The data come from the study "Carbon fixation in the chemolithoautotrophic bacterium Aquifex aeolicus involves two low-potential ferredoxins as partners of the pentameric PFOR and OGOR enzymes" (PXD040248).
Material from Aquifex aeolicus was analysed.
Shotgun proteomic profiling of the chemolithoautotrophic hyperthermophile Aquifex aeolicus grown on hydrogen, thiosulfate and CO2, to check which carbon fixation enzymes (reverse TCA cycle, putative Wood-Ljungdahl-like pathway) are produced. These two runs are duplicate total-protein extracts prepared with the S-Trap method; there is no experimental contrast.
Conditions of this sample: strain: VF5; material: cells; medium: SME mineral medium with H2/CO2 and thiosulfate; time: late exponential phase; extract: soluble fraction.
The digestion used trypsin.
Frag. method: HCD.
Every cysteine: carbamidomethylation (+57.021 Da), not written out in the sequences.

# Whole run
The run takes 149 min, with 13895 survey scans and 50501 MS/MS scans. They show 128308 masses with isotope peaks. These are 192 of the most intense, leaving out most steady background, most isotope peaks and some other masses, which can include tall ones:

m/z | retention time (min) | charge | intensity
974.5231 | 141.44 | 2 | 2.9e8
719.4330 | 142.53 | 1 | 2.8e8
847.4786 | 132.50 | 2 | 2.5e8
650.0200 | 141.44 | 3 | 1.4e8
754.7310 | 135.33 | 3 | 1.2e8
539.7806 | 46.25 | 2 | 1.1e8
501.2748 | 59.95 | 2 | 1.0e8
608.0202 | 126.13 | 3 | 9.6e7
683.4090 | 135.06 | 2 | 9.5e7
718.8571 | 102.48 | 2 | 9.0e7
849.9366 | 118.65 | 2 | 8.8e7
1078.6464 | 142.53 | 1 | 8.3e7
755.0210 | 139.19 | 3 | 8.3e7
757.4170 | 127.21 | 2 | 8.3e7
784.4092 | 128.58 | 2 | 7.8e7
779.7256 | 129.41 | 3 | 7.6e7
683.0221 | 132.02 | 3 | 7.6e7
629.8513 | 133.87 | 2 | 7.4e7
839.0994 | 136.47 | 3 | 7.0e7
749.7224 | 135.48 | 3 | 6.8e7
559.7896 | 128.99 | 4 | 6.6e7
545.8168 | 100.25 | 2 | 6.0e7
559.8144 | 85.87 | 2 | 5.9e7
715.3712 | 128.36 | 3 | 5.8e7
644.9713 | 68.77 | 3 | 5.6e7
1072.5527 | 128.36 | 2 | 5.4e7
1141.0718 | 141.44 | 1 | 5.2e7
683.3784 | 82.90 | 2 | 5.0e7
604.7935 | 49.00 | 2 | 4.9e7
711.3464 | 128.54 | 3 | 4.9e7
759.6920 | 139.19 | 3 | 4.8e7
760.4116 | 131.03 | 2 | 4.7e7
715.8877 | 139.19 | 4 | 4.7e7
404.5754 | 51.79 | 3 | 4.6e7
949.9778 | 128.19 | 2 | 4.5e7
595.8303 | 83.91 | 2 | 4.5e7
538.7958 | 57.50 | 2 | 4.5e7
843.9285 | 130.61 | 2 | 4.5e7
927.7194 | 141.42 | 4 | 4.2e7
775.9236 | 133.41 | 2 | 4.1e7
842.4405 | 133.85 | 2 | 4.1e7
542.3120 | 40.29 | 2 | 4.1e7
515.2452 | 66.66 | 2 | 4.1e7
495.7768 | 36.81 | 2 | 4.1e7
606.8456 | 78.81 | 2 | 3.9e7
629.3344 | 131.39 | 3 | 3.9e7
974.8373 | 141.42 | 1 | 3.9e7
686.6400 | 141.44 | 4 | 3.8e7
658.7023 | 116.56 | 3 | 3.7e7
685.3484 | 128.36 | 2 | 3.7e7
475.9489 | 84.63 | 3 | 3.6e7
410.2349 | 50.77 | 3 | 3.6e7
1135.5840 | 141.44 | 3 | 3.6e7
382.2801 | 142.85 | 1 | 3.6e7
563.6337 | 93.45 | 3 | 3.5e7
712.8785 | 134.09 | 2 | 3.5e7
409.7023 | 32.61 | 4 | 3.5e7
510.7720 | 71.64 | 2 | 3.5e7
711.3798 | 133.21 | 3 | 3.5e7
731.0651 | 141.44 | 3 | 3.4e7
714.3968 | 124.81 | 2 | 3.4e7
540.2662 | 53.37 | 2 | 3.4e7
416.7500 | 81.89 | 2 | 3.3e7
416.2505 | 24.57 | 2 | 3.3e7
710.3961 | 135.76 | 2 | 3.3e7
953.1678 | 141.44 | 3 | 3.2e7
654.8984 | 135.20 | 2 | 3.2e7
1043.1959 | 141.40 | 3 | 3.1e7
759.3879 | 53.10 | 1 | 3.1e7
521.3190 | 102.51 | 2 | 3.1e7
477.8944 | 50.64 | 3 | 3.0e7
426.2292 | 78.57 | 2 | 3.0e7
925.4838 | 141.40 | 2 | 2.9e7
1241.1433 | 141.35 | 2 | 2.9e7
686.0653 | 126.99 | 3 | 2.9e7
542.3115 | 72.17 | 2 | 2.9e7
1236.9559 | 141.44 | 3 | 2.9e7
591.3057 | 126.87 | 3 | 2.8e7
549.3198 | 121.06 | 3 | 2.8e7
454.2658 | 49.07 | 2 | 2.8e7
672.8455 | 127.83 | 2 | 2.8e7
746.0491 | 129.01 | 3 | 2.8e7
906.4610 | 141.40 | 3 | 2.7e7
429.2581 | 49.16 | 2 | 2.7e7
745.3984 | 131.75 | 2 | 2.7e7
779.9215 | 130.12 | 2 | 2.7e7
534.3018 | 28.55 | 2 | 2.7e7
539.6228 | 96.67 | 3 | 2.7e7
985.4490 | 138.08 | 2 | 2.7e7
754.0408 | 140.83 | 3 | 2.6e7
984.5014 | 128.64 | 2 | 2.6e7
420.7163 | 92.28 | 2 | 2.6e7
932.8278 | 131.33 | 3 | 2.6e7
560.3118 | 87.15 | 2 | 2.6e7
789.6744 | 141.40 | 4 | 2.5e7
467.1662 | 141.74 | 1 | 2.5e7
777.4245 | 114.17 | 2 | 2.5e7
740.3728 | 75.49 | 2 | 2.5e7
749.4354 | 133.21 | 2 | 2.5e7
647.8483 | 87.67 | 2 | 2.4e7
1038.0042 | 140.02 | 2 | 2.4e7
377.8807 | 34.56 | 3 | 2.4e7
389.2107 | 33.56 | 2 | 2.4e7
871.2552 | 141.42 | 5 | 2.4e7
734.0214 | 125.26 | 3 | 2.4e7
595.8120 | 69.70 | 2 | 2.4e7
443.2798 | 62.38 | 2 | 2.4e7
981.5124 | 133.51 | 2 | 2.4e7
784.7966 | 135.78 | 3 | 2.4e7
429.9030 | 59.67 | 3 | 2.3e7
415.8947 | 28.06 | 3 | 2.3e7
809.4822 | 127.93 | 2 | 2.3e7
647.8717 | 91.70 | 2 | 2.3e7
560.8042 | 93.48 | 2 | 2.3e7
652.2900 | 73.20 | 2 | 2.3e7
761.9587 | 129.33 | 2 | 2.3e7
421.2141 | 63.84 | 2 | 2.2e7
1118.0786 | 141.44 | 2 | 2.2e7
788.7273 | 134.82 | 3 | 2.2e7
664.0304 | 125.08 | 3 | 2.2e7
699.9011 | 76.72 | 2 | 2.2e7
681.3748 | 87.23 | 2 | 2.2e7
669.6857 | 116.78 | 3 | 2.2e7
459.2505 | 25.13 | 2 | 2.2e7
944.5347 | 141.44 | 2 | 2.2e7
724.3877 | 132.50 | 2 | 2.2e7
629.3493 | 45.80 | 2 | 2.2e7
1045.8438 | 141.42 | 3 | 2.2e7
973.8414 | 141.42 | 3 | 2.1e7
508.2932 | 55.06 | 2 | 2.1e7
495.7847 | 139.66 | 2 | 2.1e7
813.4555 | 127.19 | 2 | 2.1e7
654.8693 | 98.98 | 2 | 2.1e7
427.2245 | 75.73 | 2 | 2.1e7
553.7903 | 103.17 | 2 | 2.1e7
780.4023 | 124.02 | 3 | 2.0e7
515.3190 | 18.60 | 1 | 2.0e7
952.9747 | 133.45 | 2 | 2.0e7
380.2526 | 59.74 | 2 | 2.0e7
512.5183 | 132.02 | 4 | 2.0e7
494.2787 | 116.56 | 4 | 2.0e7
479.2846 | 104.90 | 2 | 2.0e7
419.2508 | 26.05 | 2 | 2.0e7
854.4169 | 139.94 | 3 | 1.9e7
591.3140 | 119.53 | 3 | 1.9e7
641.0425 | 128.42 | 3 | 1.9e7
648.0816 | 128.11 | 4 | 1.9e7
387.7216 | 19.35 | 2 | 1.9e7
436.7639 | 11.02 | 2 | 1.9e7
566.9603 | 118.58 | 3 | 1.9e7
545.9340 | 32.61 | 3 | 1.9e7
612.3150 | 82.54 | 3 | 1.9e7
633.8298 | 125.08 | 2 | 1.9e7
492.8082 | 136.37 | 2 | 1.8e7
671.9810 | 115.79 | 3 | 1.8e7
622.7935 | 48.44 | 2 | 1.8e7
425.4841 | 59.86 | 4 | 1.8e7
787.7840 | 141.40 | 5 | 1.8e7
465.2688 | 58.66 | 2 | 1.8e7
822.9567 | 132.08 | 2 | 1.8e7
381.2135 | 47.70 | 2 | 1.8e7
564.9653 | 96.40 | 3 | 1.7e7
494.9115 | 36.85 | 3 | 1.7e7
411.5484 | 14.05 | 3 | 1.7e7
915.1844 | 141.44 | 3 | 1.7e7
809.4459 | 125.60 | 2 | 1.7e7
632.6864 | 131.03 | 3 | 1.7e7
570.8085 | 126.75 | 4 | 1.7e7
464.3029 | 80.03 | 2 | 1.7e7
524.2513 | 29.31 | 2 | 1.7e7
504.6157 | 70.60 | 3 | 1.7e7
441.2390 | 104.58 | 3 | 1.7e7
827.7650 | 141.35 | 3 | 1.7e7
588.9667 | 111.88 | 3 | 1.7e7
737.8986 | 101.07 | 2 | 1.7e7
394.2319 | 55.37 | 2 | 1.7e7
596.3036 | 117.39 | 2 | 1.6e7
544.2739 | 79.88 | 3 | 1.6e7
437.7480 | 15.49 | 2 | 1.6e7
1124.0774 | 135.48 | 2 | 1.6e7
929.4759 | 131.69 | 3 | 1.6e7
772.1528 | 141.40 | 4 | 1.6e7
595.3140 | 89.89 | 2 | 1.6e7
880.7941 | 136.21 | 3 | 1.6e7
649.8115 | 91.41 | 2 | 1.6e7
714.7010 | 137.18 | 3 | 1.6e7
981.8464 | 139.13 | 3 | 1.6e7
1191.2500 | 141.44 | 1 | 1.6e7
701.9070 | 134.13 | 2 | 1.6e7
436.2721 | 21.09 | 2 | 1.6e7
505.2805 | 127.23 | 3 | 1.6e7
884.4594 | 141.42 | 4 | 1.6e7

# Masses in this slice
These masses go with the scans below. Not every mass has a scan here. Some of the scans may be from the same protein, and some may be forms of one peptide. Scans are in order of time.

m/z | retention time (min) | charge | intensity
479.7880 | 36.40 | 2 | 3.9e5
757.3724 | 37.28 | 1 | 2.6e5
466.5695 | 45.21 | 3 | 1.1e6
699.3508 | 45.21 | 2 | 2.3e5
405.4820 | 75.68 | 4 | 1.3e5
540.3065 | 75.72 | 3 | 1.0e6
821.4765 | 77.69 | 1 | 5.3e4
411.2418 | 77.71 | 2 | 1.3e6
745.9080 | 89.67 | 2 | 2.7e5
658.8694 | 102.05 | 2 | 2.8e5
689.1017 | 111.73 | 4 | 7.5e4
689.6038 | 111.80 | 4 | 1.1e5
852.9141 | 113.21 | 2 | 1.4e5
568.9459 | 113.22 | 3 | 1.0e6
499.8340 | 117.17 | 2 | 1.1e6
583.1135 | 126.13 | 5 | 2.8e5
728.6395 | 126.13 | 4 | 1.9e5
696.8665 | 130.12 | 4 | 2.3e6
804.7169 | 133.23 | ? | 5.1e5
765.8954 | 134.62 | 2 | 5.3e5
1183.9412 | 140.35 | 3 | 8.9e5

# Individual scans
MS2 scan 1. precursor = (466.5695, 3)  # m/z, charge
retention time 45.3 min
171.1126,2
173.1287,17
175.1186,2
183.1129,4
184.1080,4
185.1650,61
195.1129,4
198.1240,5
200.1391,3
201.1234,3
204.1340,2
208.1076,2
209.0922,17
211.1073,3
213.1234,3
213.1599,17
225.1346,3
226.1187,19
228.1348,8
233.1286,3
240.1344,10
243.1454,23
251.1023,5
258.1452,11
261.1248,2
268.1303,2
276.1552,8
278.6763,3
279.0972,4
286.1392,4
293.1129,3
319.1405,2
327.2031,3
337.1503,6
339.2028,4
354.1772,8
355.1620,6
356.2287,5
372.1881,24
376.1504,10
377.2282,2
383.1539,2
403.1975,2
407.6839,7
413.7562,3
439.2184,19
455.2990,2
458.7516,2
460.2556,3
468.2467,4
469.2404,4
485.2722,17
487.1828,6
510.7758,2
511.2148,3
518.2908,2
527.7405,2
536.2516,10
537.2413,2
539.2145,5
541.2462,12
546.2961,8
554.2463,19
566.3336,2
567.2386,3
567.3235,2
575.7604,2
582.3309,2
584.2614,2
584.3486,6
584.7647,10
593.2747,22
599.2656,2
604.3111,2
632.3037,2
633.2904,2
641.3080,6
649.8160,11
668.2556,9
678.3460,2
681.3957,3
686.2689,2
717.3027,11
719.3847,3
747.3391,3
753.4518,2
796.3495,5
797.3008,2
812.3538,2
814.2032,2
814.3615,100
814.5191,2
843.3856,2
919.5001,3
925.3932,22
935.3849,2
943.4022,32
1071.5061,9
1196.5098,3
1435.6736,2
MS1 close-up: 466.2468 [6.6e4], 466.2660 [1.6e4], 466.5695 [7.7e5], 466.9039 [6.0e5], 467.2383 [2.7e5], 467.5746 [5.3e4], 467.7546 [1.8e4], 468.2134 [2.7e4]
Peak labels:
276.16 y2
439.22 y3
554.25 y4
717.30 y5
814.36 y6
407.68 y6++
943.40 y7
1071.51 y8
536.25 y8++
593.27 y9++
649.82 y10++
213.16 b2
327.20 b3
455.30 b4
681.40 b6
258.15 y2-H2O
211.11 y3-H2O++
796.35 y6-H2O
925.39 y7-H2O
527.74 y8-NH3++
584.76 y9-NH3++
641.31 y10-NH3++
566.33 b5-H2O
185.17 a2
200.14 int(LN-CO)
228.13 int(LN)
233.13 int(PY-CO)
243.15 int(NK)
251.10 int(YD-CO)
261.12 int(PY)
279.10 int(YD)
293.11 int(YE)
354.18 int(NKE-H2O)
356.23 int(LNK)
372.19 int(NKE)
376.15 int(PYD)
469.24 int(NKEP)
485.27 int(LNKE)
539.21 int(PYDY)
668.26 int(PYDYE)
Suggested sequence: VLNKEPYDYEK
ID confidence: confident
Competing matches: none

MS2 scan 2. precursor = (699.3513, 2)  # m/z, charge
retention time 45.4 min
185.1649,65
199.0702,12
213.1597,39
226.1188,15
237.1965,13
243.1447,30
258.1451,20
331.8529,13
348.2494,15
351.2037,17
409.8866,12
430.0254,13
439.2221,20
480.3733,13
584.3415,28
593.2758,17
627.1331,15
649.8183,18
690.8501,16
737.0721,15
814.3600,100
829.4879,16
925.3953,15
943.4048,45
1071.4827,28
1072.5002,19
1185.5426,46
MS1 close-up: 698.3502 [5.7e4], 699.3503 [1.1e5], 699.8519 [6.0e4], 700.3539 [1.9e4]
Same neutral mass as scan 1, in a different charge state and at about the same time. The peaks in common include scan 1's b2, y3, y6, y7, y9++ and y10++.
Peak labels:
439.22 y3
814.36 y6
943.40 y7
1185.54 y9
593.28 y9++
649.82 y10++
213.16 b2
584.34 b5
258.15 y2-H2O
925.40 y7-H2O
185.16 a2
243.14 int(NK)
Suggested sequence: VLNKEPYDYEK
ID confidence: confident
Competing matches: none

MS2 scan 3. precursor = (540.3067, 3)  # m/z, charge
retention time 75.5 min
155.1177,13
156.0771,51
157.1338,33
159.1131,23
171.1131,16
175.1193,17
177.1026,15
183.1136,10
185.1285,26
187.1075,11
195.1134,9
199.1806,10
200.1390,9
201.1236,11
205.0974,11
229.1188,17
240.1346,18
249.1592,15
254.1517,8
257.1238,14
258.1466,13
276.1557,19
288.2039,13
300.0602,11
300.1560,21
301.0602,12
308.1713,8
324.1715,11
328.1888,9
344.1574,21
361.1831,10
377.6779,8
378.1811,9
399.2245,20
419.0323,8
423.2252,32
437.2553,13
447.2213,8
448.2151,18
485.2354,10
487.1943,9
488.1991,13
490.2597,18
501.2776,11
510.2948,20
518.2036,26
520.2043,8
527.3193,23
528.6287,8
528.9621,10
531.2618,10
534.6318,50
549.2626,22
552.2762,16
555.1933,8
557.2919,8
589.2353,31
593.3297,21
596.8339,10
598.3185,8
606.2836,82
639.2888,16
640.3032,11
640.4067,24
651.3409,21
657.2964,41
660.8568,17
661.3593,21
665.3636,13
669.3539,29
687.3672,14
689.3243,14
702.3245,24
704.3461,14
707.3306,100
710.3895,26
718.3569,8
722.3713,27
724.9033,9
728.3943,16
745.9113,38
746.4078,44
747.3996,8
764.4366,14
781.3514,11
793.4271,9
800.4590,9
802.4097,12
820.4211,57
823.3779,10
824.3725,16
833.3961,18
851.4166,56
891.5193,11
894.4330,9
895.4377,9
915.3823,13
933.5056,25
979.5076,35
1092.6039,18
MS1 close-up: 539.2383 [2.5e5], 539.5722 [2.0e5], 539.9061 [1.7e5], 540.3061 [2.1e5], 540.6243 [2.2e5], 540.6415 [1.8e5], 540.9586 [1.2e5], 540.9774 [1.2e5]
Peak labels:
276.16 y2
423.23 y3
593.33 y5
722.37 y6
851.42 y7
979.51 y8
490.26 y8++
1092.60 y9
660.86 y11++
710.39 y12++
745.91 y13++
200.14 b2
527.32 b5
640.41 b6
258.15 y2-H2O
833.40 y7-H2O
183.11 b2-NH3
510.29 b5-NH3
728.39 b13-NH3++
534.63 p-NH3+++
300.16 int(AVE)
328.19 int(VEV)
399.22 int(AVEV)
447.22 int(EGIF)
661.36 y11++ iso1
746.41 y13++ iso1
Suggested sequence: KAVEVLKEEGIFEK
ID confidence: confident
Competing matches: none
Probably co-isolated: LASAGSTVIITGTSGER [z=3] - y1 175.12, b2 185.13, y3 361.18, y4 448.22, y5 549.26, y6 606.28, b8 687.37, y7 707.33, y8 820.42, y9 933.51

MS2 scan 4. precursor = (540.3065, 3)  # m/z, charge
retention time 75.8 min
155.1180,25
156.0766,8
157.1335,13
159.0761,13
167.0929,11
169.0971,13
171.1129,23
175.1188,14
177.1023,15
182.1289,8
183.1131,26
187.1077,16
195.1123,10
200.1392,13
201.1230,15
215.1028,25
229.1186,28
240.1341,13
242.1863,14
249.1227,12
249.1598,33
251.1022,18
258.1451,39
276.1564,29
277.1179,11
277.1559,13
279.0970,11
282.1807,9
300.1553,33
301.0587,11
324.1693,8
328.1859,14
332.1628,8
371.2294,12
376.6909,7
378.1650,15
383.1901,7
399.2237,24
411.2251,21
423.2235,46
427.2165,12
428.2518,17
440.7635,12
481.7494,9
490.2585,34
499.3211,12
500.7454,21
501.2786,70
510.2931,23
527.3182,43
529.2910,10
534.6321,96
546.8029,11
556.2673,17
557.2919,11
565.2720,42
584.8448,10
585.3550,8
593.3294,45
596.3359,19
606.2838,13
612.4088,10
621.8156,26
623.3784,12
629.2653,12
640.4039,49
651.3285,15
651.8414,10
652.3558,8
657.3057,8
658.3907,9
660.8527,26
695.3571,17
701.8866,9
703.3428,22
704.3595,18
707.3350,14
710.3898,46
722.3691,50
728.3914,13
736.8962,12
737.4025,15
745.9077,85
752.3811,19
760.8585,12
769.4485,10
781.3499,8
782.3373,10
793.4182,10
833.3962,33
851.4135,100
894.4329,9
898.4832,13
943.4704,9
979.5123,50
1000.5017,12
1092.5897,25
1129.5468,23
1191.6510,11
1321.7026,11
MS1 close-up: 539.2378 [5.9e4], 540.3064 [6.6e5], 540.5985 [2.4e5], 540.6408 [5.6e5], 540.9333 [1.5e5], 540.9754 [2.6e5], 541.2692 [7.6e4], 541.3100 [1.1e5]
Same precursor as scan 3 and at about the same time. Shared peaks include that scan's y6, y7, y8, y8++, y9, y11++, y12++ and y13++.
Peak labels:
276.16 y2
423.22 y3
593.33 y5
722.37 y6
851.41 y7
979.51 y8
490.26 y8++
1092.59 y9
546.80 y9++
1191.65 y10
596.34 y10++
660.85 y11++
710.39 y12++
745.91 y13++
200.14 b2
428.25 b4
527.32 b5
640.40 b6
736.90 b13++
258.15 y2-H2O
704.36 y6-H2O
833.40 y7-H2O
481.75 y8-NH3++
651.84 y11-H2O++
701.89 y12-NH3++
737.40 y13-NH3++
182.13 b2-H2O
183.11 b2-NH3
282.18 b3-NH3
411.23 b4-NH3
510.29 b5-NH3
623.38 b6-NH3
440.76 b8-NH3++
728.39 b13-NH3++
499.32 a5
612.41 a6
534.63 p-NH3+++
171.11 int(AV)
201.12 int(VE-CO)
229.12 int(VE)
242.19 int(LK)
249.12 int(FE-CO)
277.12 int(FE)
300.16 int(AVE)
328.19 int(VEV)
371.23 int(LKE)
399.22 int(AVEV)
Suggested sequence: KAVEVLKEEGIFEK
ID confidence: confident
Competing matches: none

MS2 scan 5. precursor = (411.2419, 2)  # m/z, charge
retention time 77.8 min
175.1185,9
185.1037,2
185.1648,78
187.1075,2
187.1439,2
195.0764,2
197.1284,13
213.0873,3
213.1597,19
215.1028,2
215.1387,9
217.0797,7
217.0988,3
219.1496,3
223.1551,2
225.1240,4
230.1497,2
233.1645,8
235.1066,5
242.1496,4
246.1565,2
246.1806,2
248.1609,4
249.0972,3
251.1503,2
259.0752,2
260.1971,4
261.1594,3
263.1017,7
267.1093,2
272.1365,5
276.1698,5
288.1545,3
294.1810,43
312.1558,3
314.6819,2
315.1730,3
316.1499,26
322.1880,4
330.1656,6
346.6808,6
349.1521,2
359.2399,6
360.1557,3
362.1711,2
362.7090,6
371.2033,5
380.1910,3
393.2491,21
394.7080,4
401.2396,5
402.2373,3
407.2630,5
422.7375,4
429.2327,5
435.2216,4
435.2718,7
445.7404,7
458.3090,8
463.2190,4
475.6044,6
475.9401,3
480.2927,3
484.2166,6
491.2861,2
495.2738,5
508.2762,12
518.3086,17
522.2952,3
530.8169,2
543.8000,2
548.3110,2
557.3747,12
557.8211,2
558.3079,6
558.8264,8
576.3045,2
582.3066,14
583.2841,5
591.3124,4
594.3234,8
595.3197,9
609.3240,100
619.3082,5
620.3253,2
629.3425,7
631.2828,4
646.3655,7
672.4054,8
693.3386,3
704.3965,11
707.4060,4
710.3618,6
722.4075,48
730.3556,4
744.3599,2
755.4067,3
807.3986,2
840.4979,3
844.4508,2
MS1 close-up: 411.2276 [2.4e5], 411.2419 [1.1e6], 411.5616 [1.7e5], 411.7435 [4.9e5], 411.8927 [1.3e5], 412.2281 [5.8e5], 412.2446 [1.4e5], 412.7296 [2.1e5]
Peak labels:
294.18 y2
393.25 y3
508.28 y4
609.32 y5
722.41 y6
213.16 b2
429.23 b4
276.17 y2-H2O
591.31 y5-H2O
704.40 y6-H2O
185.16 a2
401.24 a4
402.24 p-H2O++
187.11 int(DV-CO)
187.14 int(LT-CO)
197.13 int(LT-H2O)
215.10 int(DV)
215.14 int(LT)
217.08 int(TD)
312.16 int(LTD-H2O)
316.15 int(TDV)
330.17 int(LTD)
362.17 int(DVF)
463.22 int(TDVF)
Suggested sequence: VLTDVFK
ID confidence: confident
Competing matches: none

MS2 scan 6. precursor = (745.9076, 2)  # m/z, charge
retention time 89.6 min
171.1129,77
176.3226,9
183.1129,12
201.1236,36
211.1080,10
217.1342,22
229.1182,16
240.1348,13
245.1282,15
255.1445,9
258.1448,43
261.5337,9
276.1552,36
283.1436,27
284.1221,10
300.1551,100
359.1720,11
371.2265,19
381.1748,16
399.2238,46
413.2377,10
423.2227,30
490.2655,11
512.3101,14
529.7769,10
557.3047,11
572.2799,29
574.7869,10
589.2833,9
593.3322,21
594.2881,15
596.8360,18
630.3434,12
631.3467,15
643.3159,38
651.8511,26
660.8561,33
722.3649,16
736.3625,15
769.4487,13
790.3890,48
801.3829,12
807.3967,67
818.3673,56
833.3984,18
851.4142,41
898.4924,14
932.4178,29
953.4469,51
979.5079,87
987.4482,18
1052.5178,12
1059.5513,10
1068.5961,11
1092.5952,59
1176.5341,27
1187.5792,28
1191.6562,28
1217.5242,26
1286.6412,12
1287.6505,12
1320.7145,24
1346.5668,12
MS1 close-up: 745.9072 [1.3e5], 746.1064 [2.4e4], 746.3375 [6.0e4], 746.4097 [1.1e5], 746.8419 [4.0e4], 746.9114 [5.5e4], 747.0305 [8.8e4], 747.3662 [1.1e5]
Compared with scan 4, this peptide measures about 128.10 Da lighter. The peaks in common include that scan's y5, y6, y7, y8, y8++, y9, y10 and y11++. Shifted by that mass: scan 4's b4 to 300.16 (b3 here), b5 to 399.22 (b4 here), b6 to 512.31 (b5 here).
Peak labels:
276.16 y2
423.22 y3
593.33 y5
722.36 y6
851.41 y7
979.51 y8
490.27 y8++
1092.60 y9
1191.66 y10
1320.71 y11
660.86 y11++
171.11 b2
300.16 b3
399.22 b4
512.31 b5
769.45 b7
898.49 b8
1068.60 b10
258.14 y2-H2O
833.40 y7-H2O
651.85 y11-H2O++
371.23 a4
201.12 int(VE-CO)
211.11 int(VE-H2O)
229.12 int(VE)
Suggested sequence: AVEVLKEEGIFEK
ID confidence: confident
Competing matches: none

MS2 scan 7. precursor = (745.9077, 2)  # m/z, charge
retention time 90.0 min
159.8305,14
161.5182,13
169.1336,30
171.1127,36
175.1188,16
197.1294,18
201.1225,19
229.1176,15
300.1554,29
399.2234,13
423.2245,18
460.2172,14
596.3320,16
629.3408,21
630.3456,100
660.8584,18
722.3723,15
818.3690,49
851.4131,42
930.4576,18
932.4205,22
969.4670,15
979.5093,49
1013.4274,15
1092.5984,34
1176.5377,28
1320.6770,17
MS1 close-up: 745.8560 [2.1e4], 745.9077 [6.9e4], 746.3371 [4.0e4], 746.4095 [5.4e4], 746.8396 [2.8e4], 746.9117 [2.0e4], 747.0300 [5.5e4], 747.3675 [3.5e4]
Same precursor as scan 6 and at about the same time. The peaks in common include scan 6's b3, b4, y3, y6, y7, y8, y9 and y11++.
Peak labels:
423.22 y3
722.37 y6
851.41 y7
979.51 y8
1092.60 y9
596.33 y10++
660.86 y11++
171.11 b2
300.16 b3
399.22 b4
Suggested sequence: AVEVLKEEGIFEK
ID confidence: confident
Competing matches: none

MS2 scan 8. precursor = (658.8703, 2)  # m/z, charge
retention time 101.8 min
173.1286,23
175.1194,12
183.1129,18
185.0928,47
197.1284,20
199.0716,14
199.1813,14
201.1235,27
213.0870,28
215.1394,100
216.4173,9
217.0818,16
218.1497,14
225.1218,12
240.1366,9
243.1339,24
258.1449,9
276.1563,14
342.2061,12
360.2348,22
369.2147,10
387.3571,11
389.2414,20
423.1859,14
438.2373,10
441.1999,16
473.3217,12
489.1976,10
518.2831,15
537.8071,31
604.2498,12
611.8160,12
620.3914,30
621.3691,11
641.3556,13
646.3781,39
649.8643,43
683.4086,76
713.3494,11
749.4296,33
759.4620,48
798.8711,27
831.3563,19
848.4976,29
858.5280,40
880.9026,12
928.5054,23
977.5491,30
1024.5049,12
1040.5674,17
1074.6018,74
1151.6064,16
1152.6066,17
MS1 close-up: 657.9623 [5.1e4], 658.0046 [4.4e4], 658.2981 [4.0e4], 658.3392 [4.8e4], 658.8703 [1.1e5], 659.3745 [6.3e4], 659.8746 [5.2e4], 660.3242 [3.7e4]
Peak labels:
276.16 y2
389.24 y3
518.28 y4
646.38 y5
759.46 y6
858.53 y7
1074.60 y9
537.81 y9++
243.13 b2
928.51 b8
258.14 y2-H2O
225.12 b2-H2O
441.20 b4-H2O
1152.61 b10-H2O
215.14 a2
649.86 p-H2O++
173.13 int(LS-CO)
183.11 int(LS-H2O)
199.07 int(SE-H2O)
201.12 int(LS)
217.08 int(SE)
Suggested sequence: ELSEVLKEIEK
ID confidence: confident
Competing matches: none

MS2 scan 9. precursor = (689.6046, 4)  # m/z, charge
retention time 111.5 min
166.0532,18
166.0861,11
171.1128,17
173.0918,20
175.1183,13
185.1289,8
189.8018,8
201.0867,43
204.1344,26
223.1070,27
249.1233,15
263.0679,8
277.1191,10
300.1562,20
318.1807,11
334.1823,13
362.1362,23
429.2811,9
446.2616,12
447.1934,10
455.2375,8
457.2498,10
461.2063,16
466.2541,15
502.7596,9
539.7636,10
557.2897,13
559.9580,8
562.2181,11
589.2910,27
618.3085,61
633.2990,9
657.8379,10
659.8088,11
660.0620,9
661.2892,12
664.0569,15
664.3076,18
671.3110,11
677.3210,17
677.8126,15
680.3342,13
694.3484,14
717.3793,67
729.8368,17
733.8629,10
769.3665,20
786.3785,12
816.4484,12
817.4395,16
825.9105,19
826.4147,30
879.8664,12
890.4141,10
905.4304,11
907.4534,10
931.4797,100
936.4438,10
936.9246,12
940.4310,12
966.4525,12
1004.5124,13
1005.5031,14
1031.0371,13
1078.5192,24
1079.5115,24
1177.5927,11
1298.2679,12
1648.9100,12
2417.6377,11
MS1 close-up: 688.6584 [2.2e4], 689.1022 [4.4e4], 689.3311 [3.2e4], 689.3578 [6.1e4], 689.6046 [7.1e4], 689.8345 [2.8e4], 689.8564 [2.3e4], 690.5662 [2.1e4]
Peak labels:
175.12 y1
966.45 y8
677.32 y11++
733.86 y12++
769.37 y13++
825.91 y14++
694.35 b6
905.43 b8
1004.51 b9
502.76 b9++
223.11 a2
826.41 y14++ iso1
Suggested sequence: SYSEKVPNVVIALSHYSTTHTTYR as its M+2 isotope
ID confidence: fairly confident
Competing matches: none

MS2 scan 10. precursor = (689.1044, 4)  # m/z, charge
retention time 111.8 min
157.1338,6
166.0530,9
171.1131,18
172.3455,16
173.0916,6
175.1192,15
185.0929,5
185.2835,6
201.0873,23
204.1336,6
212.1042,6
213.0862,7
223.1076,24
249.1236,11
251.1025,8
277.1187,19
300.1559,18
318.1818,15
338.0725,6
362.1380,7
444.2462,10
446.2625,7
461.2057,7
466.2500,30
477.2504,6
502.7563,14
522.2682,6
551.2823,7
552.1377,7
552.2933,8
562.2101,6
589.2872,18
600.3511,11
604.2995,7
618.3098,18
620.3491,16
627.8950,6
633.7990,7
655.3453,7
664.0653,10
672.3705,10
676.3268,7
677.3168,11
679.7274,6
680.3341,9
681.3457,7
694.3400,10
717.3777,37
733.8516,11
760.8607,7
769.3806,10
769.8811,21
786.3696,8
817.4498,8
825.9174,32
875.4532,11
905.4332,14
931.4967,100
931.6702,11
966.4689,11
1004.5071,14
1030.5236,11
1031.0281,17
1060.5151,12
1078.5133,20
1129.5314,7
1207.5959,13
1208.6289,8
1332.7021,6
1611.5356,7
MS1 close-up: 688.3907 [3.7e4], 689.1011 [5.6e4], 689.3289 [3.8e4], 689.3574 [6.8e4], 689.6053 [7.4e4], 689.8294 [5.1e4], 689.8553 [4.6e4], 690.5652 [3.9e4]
Peak labels:
175.12 y1
966.47 y8
1129.53 y9
633.80 y10++
677.32 y11++
733.85 y12++
769.38 y13++
825.92 y14++
875.45 y15++
1030.52 y18++
251.10 b2
694.34 b6
905.43 b8
1004.51 b9
502.76 b9++
552.29 b10++
1208.63 b22++
522.27 y4-H2O
760.86 y13-NH3++
676.33 b6-H2O
223.11 a2
444.25 int(SEKV)
1031.03 y18++ iso1
Suggested sequence: SYSEKVPNVVIALSHYSTTHTTYR
ID confidence: confident
Competing matches: none

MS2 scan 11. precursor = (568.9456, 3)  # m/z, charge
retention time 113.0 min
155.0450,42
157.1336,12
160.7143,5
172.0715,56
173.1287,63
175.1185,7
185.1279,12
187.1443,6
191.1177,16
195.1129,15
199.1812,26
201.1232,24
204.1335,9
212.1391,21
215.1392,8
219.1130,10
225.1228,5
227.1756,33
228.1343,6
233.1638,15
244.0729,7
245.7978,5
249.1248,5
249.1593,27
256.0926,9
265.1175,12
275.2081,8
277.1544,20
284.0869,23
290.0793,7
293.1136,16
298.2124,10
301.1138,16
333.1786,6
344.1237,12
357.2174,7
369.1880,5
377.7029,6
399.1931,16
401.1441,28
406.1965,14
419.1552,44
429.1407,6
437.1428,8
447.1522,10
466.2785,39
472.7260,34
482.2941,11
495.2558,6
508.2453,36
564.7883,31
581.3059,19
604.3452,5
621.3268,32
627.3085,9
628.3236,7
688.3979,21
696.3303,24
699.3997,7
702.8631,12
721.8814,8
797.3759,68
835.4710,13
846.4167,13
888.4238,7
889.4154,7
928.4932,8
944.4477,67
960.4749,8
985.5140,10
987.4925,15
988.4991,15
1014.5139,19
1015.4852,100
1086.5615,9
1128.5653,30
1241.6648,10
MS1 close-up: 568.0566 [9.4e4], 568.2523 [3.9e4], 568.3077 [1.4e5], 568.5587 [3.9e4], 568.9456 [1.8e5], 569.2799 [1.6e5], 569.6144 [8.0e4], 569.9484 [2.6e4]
Peak labels:
466.28 y3
581.31 y4
696.33 y5
797.38 y6
399.19 y6++
944.45 y7
472.73 y7++
1015.49 y8
508.25 y8++
1128.57 y9
564.79 y9++
1241.66 y10
621.33 y10++
702.86 y11++
172.07 b2
301.11 b3
155.05 b2-NH3
284.09 b3-NH3
447.15 b4-NH3
157.13 int(LA-CO)
185.13 int(LA)
191.12 int(AF-CO)
199.18 int(LL-CO)
219.11 int(AF)
227.18 int(LL)
249.12 int(FT)
249.16 int(YL-CO)
265.12 int(EY-CO)
277.15 int(YL)
293.11 int(EY)
298.21 int(LLA)
406.20 int(EYL)
Suggested sequence: GNEYLLAFTDDYRK
ID confidence: confident
Competing matches: none

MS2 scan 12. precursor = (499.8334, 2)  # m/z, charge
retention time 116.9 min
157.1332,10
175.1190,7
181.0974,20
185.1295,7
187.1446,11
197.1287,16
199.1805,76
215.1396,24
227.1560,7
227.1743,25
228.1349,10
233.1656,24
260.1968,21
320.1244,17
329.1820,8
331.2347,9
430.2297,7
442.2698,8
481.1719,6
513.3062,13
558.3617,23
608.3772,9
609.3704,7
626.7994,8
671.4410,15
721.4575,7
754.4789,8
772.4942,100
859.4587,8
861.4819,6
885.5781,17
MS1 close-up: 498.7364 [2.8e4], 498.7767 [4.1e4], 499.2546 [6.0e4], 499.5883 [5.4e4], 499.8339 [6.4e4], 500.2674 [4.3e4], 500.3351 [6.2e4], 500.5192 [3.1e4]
Peak labels:
260.20 y2
331.23 y3
558.36 y5
671.44 y6
772.49 y7
885.58 y8
227.17 b2
754.48 y7-H2O
721.46 b7-H2O
199.18 a2
157.13 int(LA-CO)
185.13 int(LA)
187.14 int(LT-CO)
197.13 int(LT-H2O)
215.14 int(LT)
228.13 int(IN)
329.18 int(TIN)
442.27 int(LTIN)
Suggested sequence: LLTINLALK
ID confidence: confident
Competing matches: none

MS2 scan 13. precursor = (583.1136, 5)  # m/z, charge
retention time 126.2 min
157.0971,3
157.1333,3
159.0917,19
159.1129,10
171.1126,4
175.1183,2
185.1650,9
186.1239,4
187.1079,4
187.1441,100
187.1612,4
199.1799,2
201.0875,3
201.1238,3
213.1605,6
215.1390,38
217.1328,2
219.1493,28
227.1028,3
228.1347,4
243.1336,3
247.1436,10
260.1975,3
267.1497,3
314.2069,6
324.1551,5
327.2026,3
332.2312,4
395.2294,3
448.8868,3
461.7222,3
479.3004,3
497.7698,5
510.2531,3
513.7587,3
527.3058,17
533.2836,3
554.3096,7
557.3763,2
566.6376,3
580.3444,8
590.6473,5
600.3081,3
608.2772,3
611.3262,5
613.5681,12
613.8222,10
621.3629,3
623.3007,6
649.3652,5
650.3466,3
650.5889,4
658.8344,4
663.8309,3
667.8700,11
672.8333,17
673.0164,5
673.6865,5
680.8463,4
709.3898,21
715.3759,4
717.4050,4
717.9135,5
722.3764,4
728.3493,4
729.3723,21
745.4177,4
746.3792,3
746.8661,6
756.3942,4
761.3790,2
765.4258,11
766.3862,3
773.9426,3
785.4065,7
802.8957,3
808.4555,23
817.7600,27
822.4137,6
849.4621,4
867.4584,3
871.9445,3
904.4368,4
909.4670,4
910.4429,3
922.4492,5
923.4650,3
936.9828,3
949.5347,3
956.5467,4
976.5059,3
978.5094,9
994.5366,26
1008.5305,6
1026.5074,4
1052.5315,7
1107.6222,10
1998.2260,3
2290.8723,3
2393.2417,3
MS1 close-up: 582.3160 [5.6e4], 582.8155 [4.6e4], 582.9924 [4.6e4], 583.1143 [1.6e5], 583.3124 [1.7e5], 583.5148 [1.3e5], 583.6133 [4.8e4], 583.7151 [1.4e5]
Peak labels:
332.23 y3
479.30 y4
580.34 y5
709.39 y6
808.46 y7
994.54 y8
497.77 y8++
1107.62 y9
554.31 y9++
765.43 y13++
756.39 y20+++
785.41 y21+++
817.76 y22+++
215.14 b2
314.21 b3
1052.53 b19++
976.51 y8-H2O
187.14 a2
185.17 int(IV-CO)
186.12 int(GK)
213.16 int(IV)
219.15 int(VF-CO)
227.10 int(EP)
247.14 int(VF)
324.16 int(EPP)
608.28 int(PSTGQH)
159.09 W immonium
Suggested sequence: TIVFPSTGQHGKEPPEVLWVETFGKK
ID confidence: confident
Competing matches: none

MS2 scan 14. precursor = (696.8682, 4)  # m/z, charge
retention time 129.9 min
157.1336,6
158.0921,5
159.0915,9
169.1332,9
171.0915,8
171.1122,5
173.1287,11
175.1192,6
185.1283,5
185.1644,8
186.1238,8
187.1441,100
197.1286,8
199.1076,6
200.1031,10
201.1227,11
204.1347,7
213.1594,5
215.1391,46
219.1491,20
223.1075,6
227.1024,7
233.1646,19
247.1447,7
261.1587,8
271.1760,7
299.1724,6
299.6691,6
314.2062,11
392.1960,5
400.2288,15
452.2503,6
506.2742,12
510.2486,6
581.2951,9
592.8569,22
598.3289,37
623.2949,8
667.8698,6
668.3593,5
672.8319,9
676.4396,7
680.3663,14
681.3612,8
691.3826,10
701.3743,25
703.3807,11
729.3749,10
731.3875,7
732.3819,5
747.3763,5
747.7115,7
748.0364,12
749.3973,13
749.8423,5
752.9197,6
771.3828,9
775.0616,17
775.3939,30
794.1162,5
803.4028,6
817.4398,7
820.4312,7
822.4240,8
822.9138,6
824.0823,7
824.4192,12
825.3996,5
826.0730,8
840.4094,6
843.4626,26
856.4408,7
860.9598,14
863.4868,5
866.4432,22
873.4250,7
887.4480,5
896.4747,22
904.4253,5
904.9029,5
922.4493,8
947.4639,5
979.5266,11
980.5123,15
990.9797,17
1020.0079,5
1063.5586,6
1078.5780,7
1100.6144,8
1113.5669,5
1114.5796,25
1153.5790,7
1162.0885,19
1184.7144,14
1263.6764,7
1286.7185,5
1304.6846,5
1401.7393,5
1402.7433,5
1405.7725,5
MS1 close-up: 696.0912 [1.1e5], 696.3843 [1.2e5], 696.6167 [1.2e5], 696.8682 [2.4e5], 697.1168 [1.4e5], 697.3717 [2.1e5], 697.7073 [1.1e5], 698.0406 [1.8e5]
Peak labels:
204.13 y2
452.25 y4
581.30 y5
680.37 y6
866.44 y7
979.53 y8
1078.58 y9
1304.68 y11
1401.74 y12
701.37 y12++
1113.57 y20++
1162.09 y21++
775.06 y21+++
824.08 y22+++
215.14 b2
314.21 b3
186.12 y2-H2O
1153.58 y21-NH3++
197.13 b2-H2O
731.39 b14-H2O++
187.14 a2
159.09 W immonium
775.39 y21+++ iso1
824.42 y22+++ iso1
1402.74 y12 iso1
Suggested sequence: TIVFPSTGQHGKEPPEVLWVETFGK as its M+1 isotope
ID confidence: confident
Competing matches: none

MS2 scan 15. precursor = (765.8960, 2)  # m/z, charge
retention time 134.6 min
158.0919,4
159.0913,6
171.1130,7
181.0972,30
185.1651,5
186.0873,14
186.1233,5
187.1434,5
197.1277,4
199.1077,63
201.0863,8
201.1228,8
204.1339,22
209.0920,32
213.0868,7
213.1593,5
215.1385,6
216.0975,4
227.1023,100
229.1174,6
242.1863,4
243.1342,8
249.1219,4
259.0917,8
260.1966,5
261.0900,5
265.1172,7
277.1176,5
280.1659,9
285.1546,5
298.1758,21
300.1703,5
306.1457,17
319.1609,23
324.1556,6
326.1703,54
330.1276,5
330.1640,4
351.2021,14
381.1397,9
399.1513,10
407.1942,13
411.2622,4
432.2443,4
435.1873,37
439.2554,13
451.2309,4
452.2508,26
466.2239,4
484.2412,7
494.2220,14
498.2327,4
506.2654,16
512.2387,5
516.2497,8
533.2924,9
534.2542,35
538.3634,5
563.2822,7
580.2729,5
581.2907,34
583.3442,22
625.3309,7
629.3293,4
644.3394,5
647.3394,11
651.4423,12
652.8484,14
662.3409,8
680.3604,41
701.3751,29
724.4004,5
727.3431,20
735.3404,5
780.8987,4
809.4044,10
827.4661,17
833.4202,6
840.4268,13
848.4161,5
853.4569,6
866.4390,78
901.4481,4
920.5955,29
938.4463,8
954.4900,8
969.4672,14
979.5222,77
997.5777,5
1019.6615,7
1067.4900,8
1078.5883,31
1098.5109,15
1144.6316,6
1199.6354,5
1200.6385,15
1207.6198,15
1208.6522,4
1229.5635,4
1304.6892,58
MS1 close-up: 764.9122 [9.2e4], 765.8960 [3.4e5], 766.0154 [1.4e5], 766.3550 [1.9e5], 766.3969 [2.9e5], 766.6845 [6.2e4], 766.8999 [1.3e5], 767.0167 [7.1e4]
Peak labels:
204.13 y2
351.20 y3
452.25 y4
581.29 y5
680.36 y6
866.44 y7
979.52 y8
1078.59 y9
1207.62 y10
1304.69 y11
652.85 y11++
701.38 y12++
227.10 b2
324.16 b3
186.12 y2-H2O
563.28 y5-H2O
662.34 y6-H2O
644.34 y11-NH3++
209.09 b2-H2O
306.15 b3-H2O
435.19 b4-H2O
534.25 b5-H2O
647.34 b6-H2O
833.42 b7-H2O
199.11 a2
185.17 int(VL-CO)
201.12 int(EV-CO)
213.16 int(VL)
229.12 int(EV)
249.12 int(TF)
300.17 int(LW)
326.17 int(PEV)
330.16 int(VET)
439.26 int(PEVL)
625.33 int(PEVLW)
724.40 int(PEVLWV)
159.09 W immonium
Suggested sequence: EPPEVLWVETFGK
ID confidence: confident
Competing matches: none
Probably co-isolated: ALHEEFIEEMEEFETINGK [z=3] - b4 451.23, b5 580.27, b6 727.34, b7 840.43, b8 969.47, b9 1098.51

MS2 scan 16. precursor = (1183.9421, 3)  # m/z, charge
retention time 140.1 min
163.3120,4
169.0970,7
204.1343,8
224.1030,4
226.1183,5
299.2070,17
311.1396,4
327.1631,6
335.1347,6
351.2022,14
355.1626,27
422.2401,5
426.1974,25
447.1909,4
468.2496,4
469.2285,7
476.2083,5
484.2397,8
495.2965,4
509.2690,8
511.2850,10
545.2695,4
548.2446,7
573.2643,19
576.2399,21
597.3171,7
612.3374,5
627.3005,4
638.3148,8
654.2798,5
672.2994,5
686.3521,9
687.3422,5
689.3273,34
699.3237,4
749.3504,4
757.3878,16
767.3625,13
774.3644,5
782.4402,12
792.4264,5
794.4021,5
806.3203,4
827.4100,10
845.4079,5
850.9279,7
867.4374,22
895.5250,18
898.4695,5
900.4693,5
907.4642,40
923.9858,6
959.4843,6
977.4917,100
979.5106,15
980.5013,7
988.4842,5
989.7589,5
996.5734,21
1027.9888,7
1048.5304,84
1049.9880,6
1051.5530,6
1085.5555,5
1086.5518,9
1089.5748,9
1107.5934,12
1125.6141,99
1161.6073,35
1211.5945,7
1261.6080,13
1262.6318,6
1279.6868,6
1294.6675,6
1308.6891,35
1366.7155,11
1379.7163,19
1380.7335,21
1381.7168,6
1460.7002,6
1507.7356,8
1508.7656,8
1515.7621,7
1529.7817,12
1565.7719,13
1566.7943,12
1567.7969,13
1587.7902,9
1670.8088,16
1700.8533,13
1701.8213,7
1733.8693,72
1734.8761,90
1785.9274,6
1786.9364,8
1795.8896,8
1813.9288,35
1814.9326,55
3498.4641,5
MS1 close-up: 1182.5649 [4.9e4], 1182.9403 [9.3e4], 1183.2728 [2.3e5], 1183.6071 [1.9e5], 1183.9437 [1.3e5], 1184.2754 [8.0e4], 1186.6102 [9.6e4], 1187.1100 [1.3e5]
Peak labels:
204.13 y2
351.20 y3
422.24 y4
509.27 y5
638.31 y6
767.36 y7
977.49 y9
1048.53 y10
1161.61 y11
1308.69 y12
1379.72 y13
1508.77 y14
1565.77 y15
1733.87 y17
867.44 y17++
923.99 y18++
1211.59 y24++
299.21 b3
511.29 b5
612.34 b6
782.44 b8
895.53 b9
996.57 b10
1125.61 b11
1279.69 b13
1366.72 b14
1529.78 b15
1700.85 b17
850.93 b17++
1813.93 b18
907.46 b18++
749.35 y7-H2O
959.48 y9-H2O
169.10 b2-NH3
1107.59 b11-H2O
898.47 b18-H2O++
1381.72 b28-H2O++
1785.93 a18
226.12 int(PAG)
335.13 int(YGN)
355.16 int(PAGE)
426.20 int(PAGEA)
469.23 int(PIEE)
484.24 int(PDTGL)
573.26 int(PAGEAF)
576.24 int(PGSYGN)
627.30 int(PIEESA)
1734.88 y17 iso1
1786.94 a18 iso1
1814.93 b18 iso1
Suggested sequence: KGIPDTGLLTEPGSYGNLPAGEAFIAPIEESAFGK as its M+3 isotope
ID confidence: confident
Competing matches: none

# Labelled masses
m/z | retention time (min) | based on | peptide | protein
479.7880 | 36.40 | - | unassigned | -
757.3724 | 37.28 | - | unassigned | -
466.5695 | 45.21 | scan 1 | VLNKEPYDYEK | Uncharacterized protein (O66782)
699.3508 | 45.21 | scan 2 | VLNKEPYDYEK | Uncharacterized protein (O66782)
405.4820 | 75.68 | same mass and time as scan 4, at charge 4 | KAVEVLKEEGIFEK | Uncharacterized protein (O66782)
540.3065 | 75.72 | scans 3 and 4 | KAVEVLKEEGIFEK | Uncharacterized protein (O66782)
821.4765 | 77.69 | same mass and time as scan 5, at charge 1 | VLTDVFK | Uncharacterized protein (O66782)
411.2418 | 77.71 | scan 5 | VLTDVFK | Uncharacterized protein (O66782)
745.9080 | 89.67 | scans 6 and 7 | AVEVLKEEGIFEK | Uncharacterized protein (O66782)
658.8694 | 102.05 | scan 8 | ELSEVLKEIEK | Uncharacterized protein (O66782)
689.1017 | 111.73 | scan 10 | SYSEKVPNVVIALSHYSTTHTTYR | Uncharacterized protein (O66782)
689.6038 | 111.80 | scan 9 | SYSEKVPNVVIALSHYSTTHTTYR as its M+2 isotope | Uncharacterized protein (O66782)
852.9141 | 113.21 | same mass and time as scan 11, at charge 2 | GNEYLLAFTDDYRK | Uncharacterized protein (O66782)
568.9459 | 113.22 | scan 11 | GNEYLLAFTDDYRK | Uncharacterized protein (O66782)
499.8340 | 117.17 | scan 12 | LLTINLALK | Uncharacterized protein (O66782)
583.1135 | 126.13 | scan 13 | TIVFPSTGQHGKEPPEVLWVETFGKK | Uncharacterized protein (O66782)
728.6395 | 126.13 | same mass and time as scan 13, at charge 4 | TIVFPSTGQHGKEPPEVLWVETFGKK | Uncharacterized protein (O66782)
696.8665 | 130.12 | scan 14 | TIVFPSTGQHGKEPPEVLWVETFGK as its M+1 isotope | Uncharacterized protein (O66782)
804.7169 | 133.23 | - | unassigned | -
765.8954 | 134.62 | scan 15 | EPPEVLWVETFGK | Uncharacterized protein (O66782)
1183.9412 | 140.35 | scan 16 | KGIPDTGLLTEPGSYGNLPAGEAFIAPIEESAFGK as its M+3 isotope | Uncharacterized protein (O66782)

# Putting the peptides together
- Scans 1, 2, 3, 4, 5, 6, 7, 8, 9, 10, 11, 12, 13, 14, 15 and 16: 12 peptides of Uncharacterized protein (aq_492, O66782). These scans cover residues 9-42, 53-102, 109-132, 134-140 and 200-234 of its 312 residues.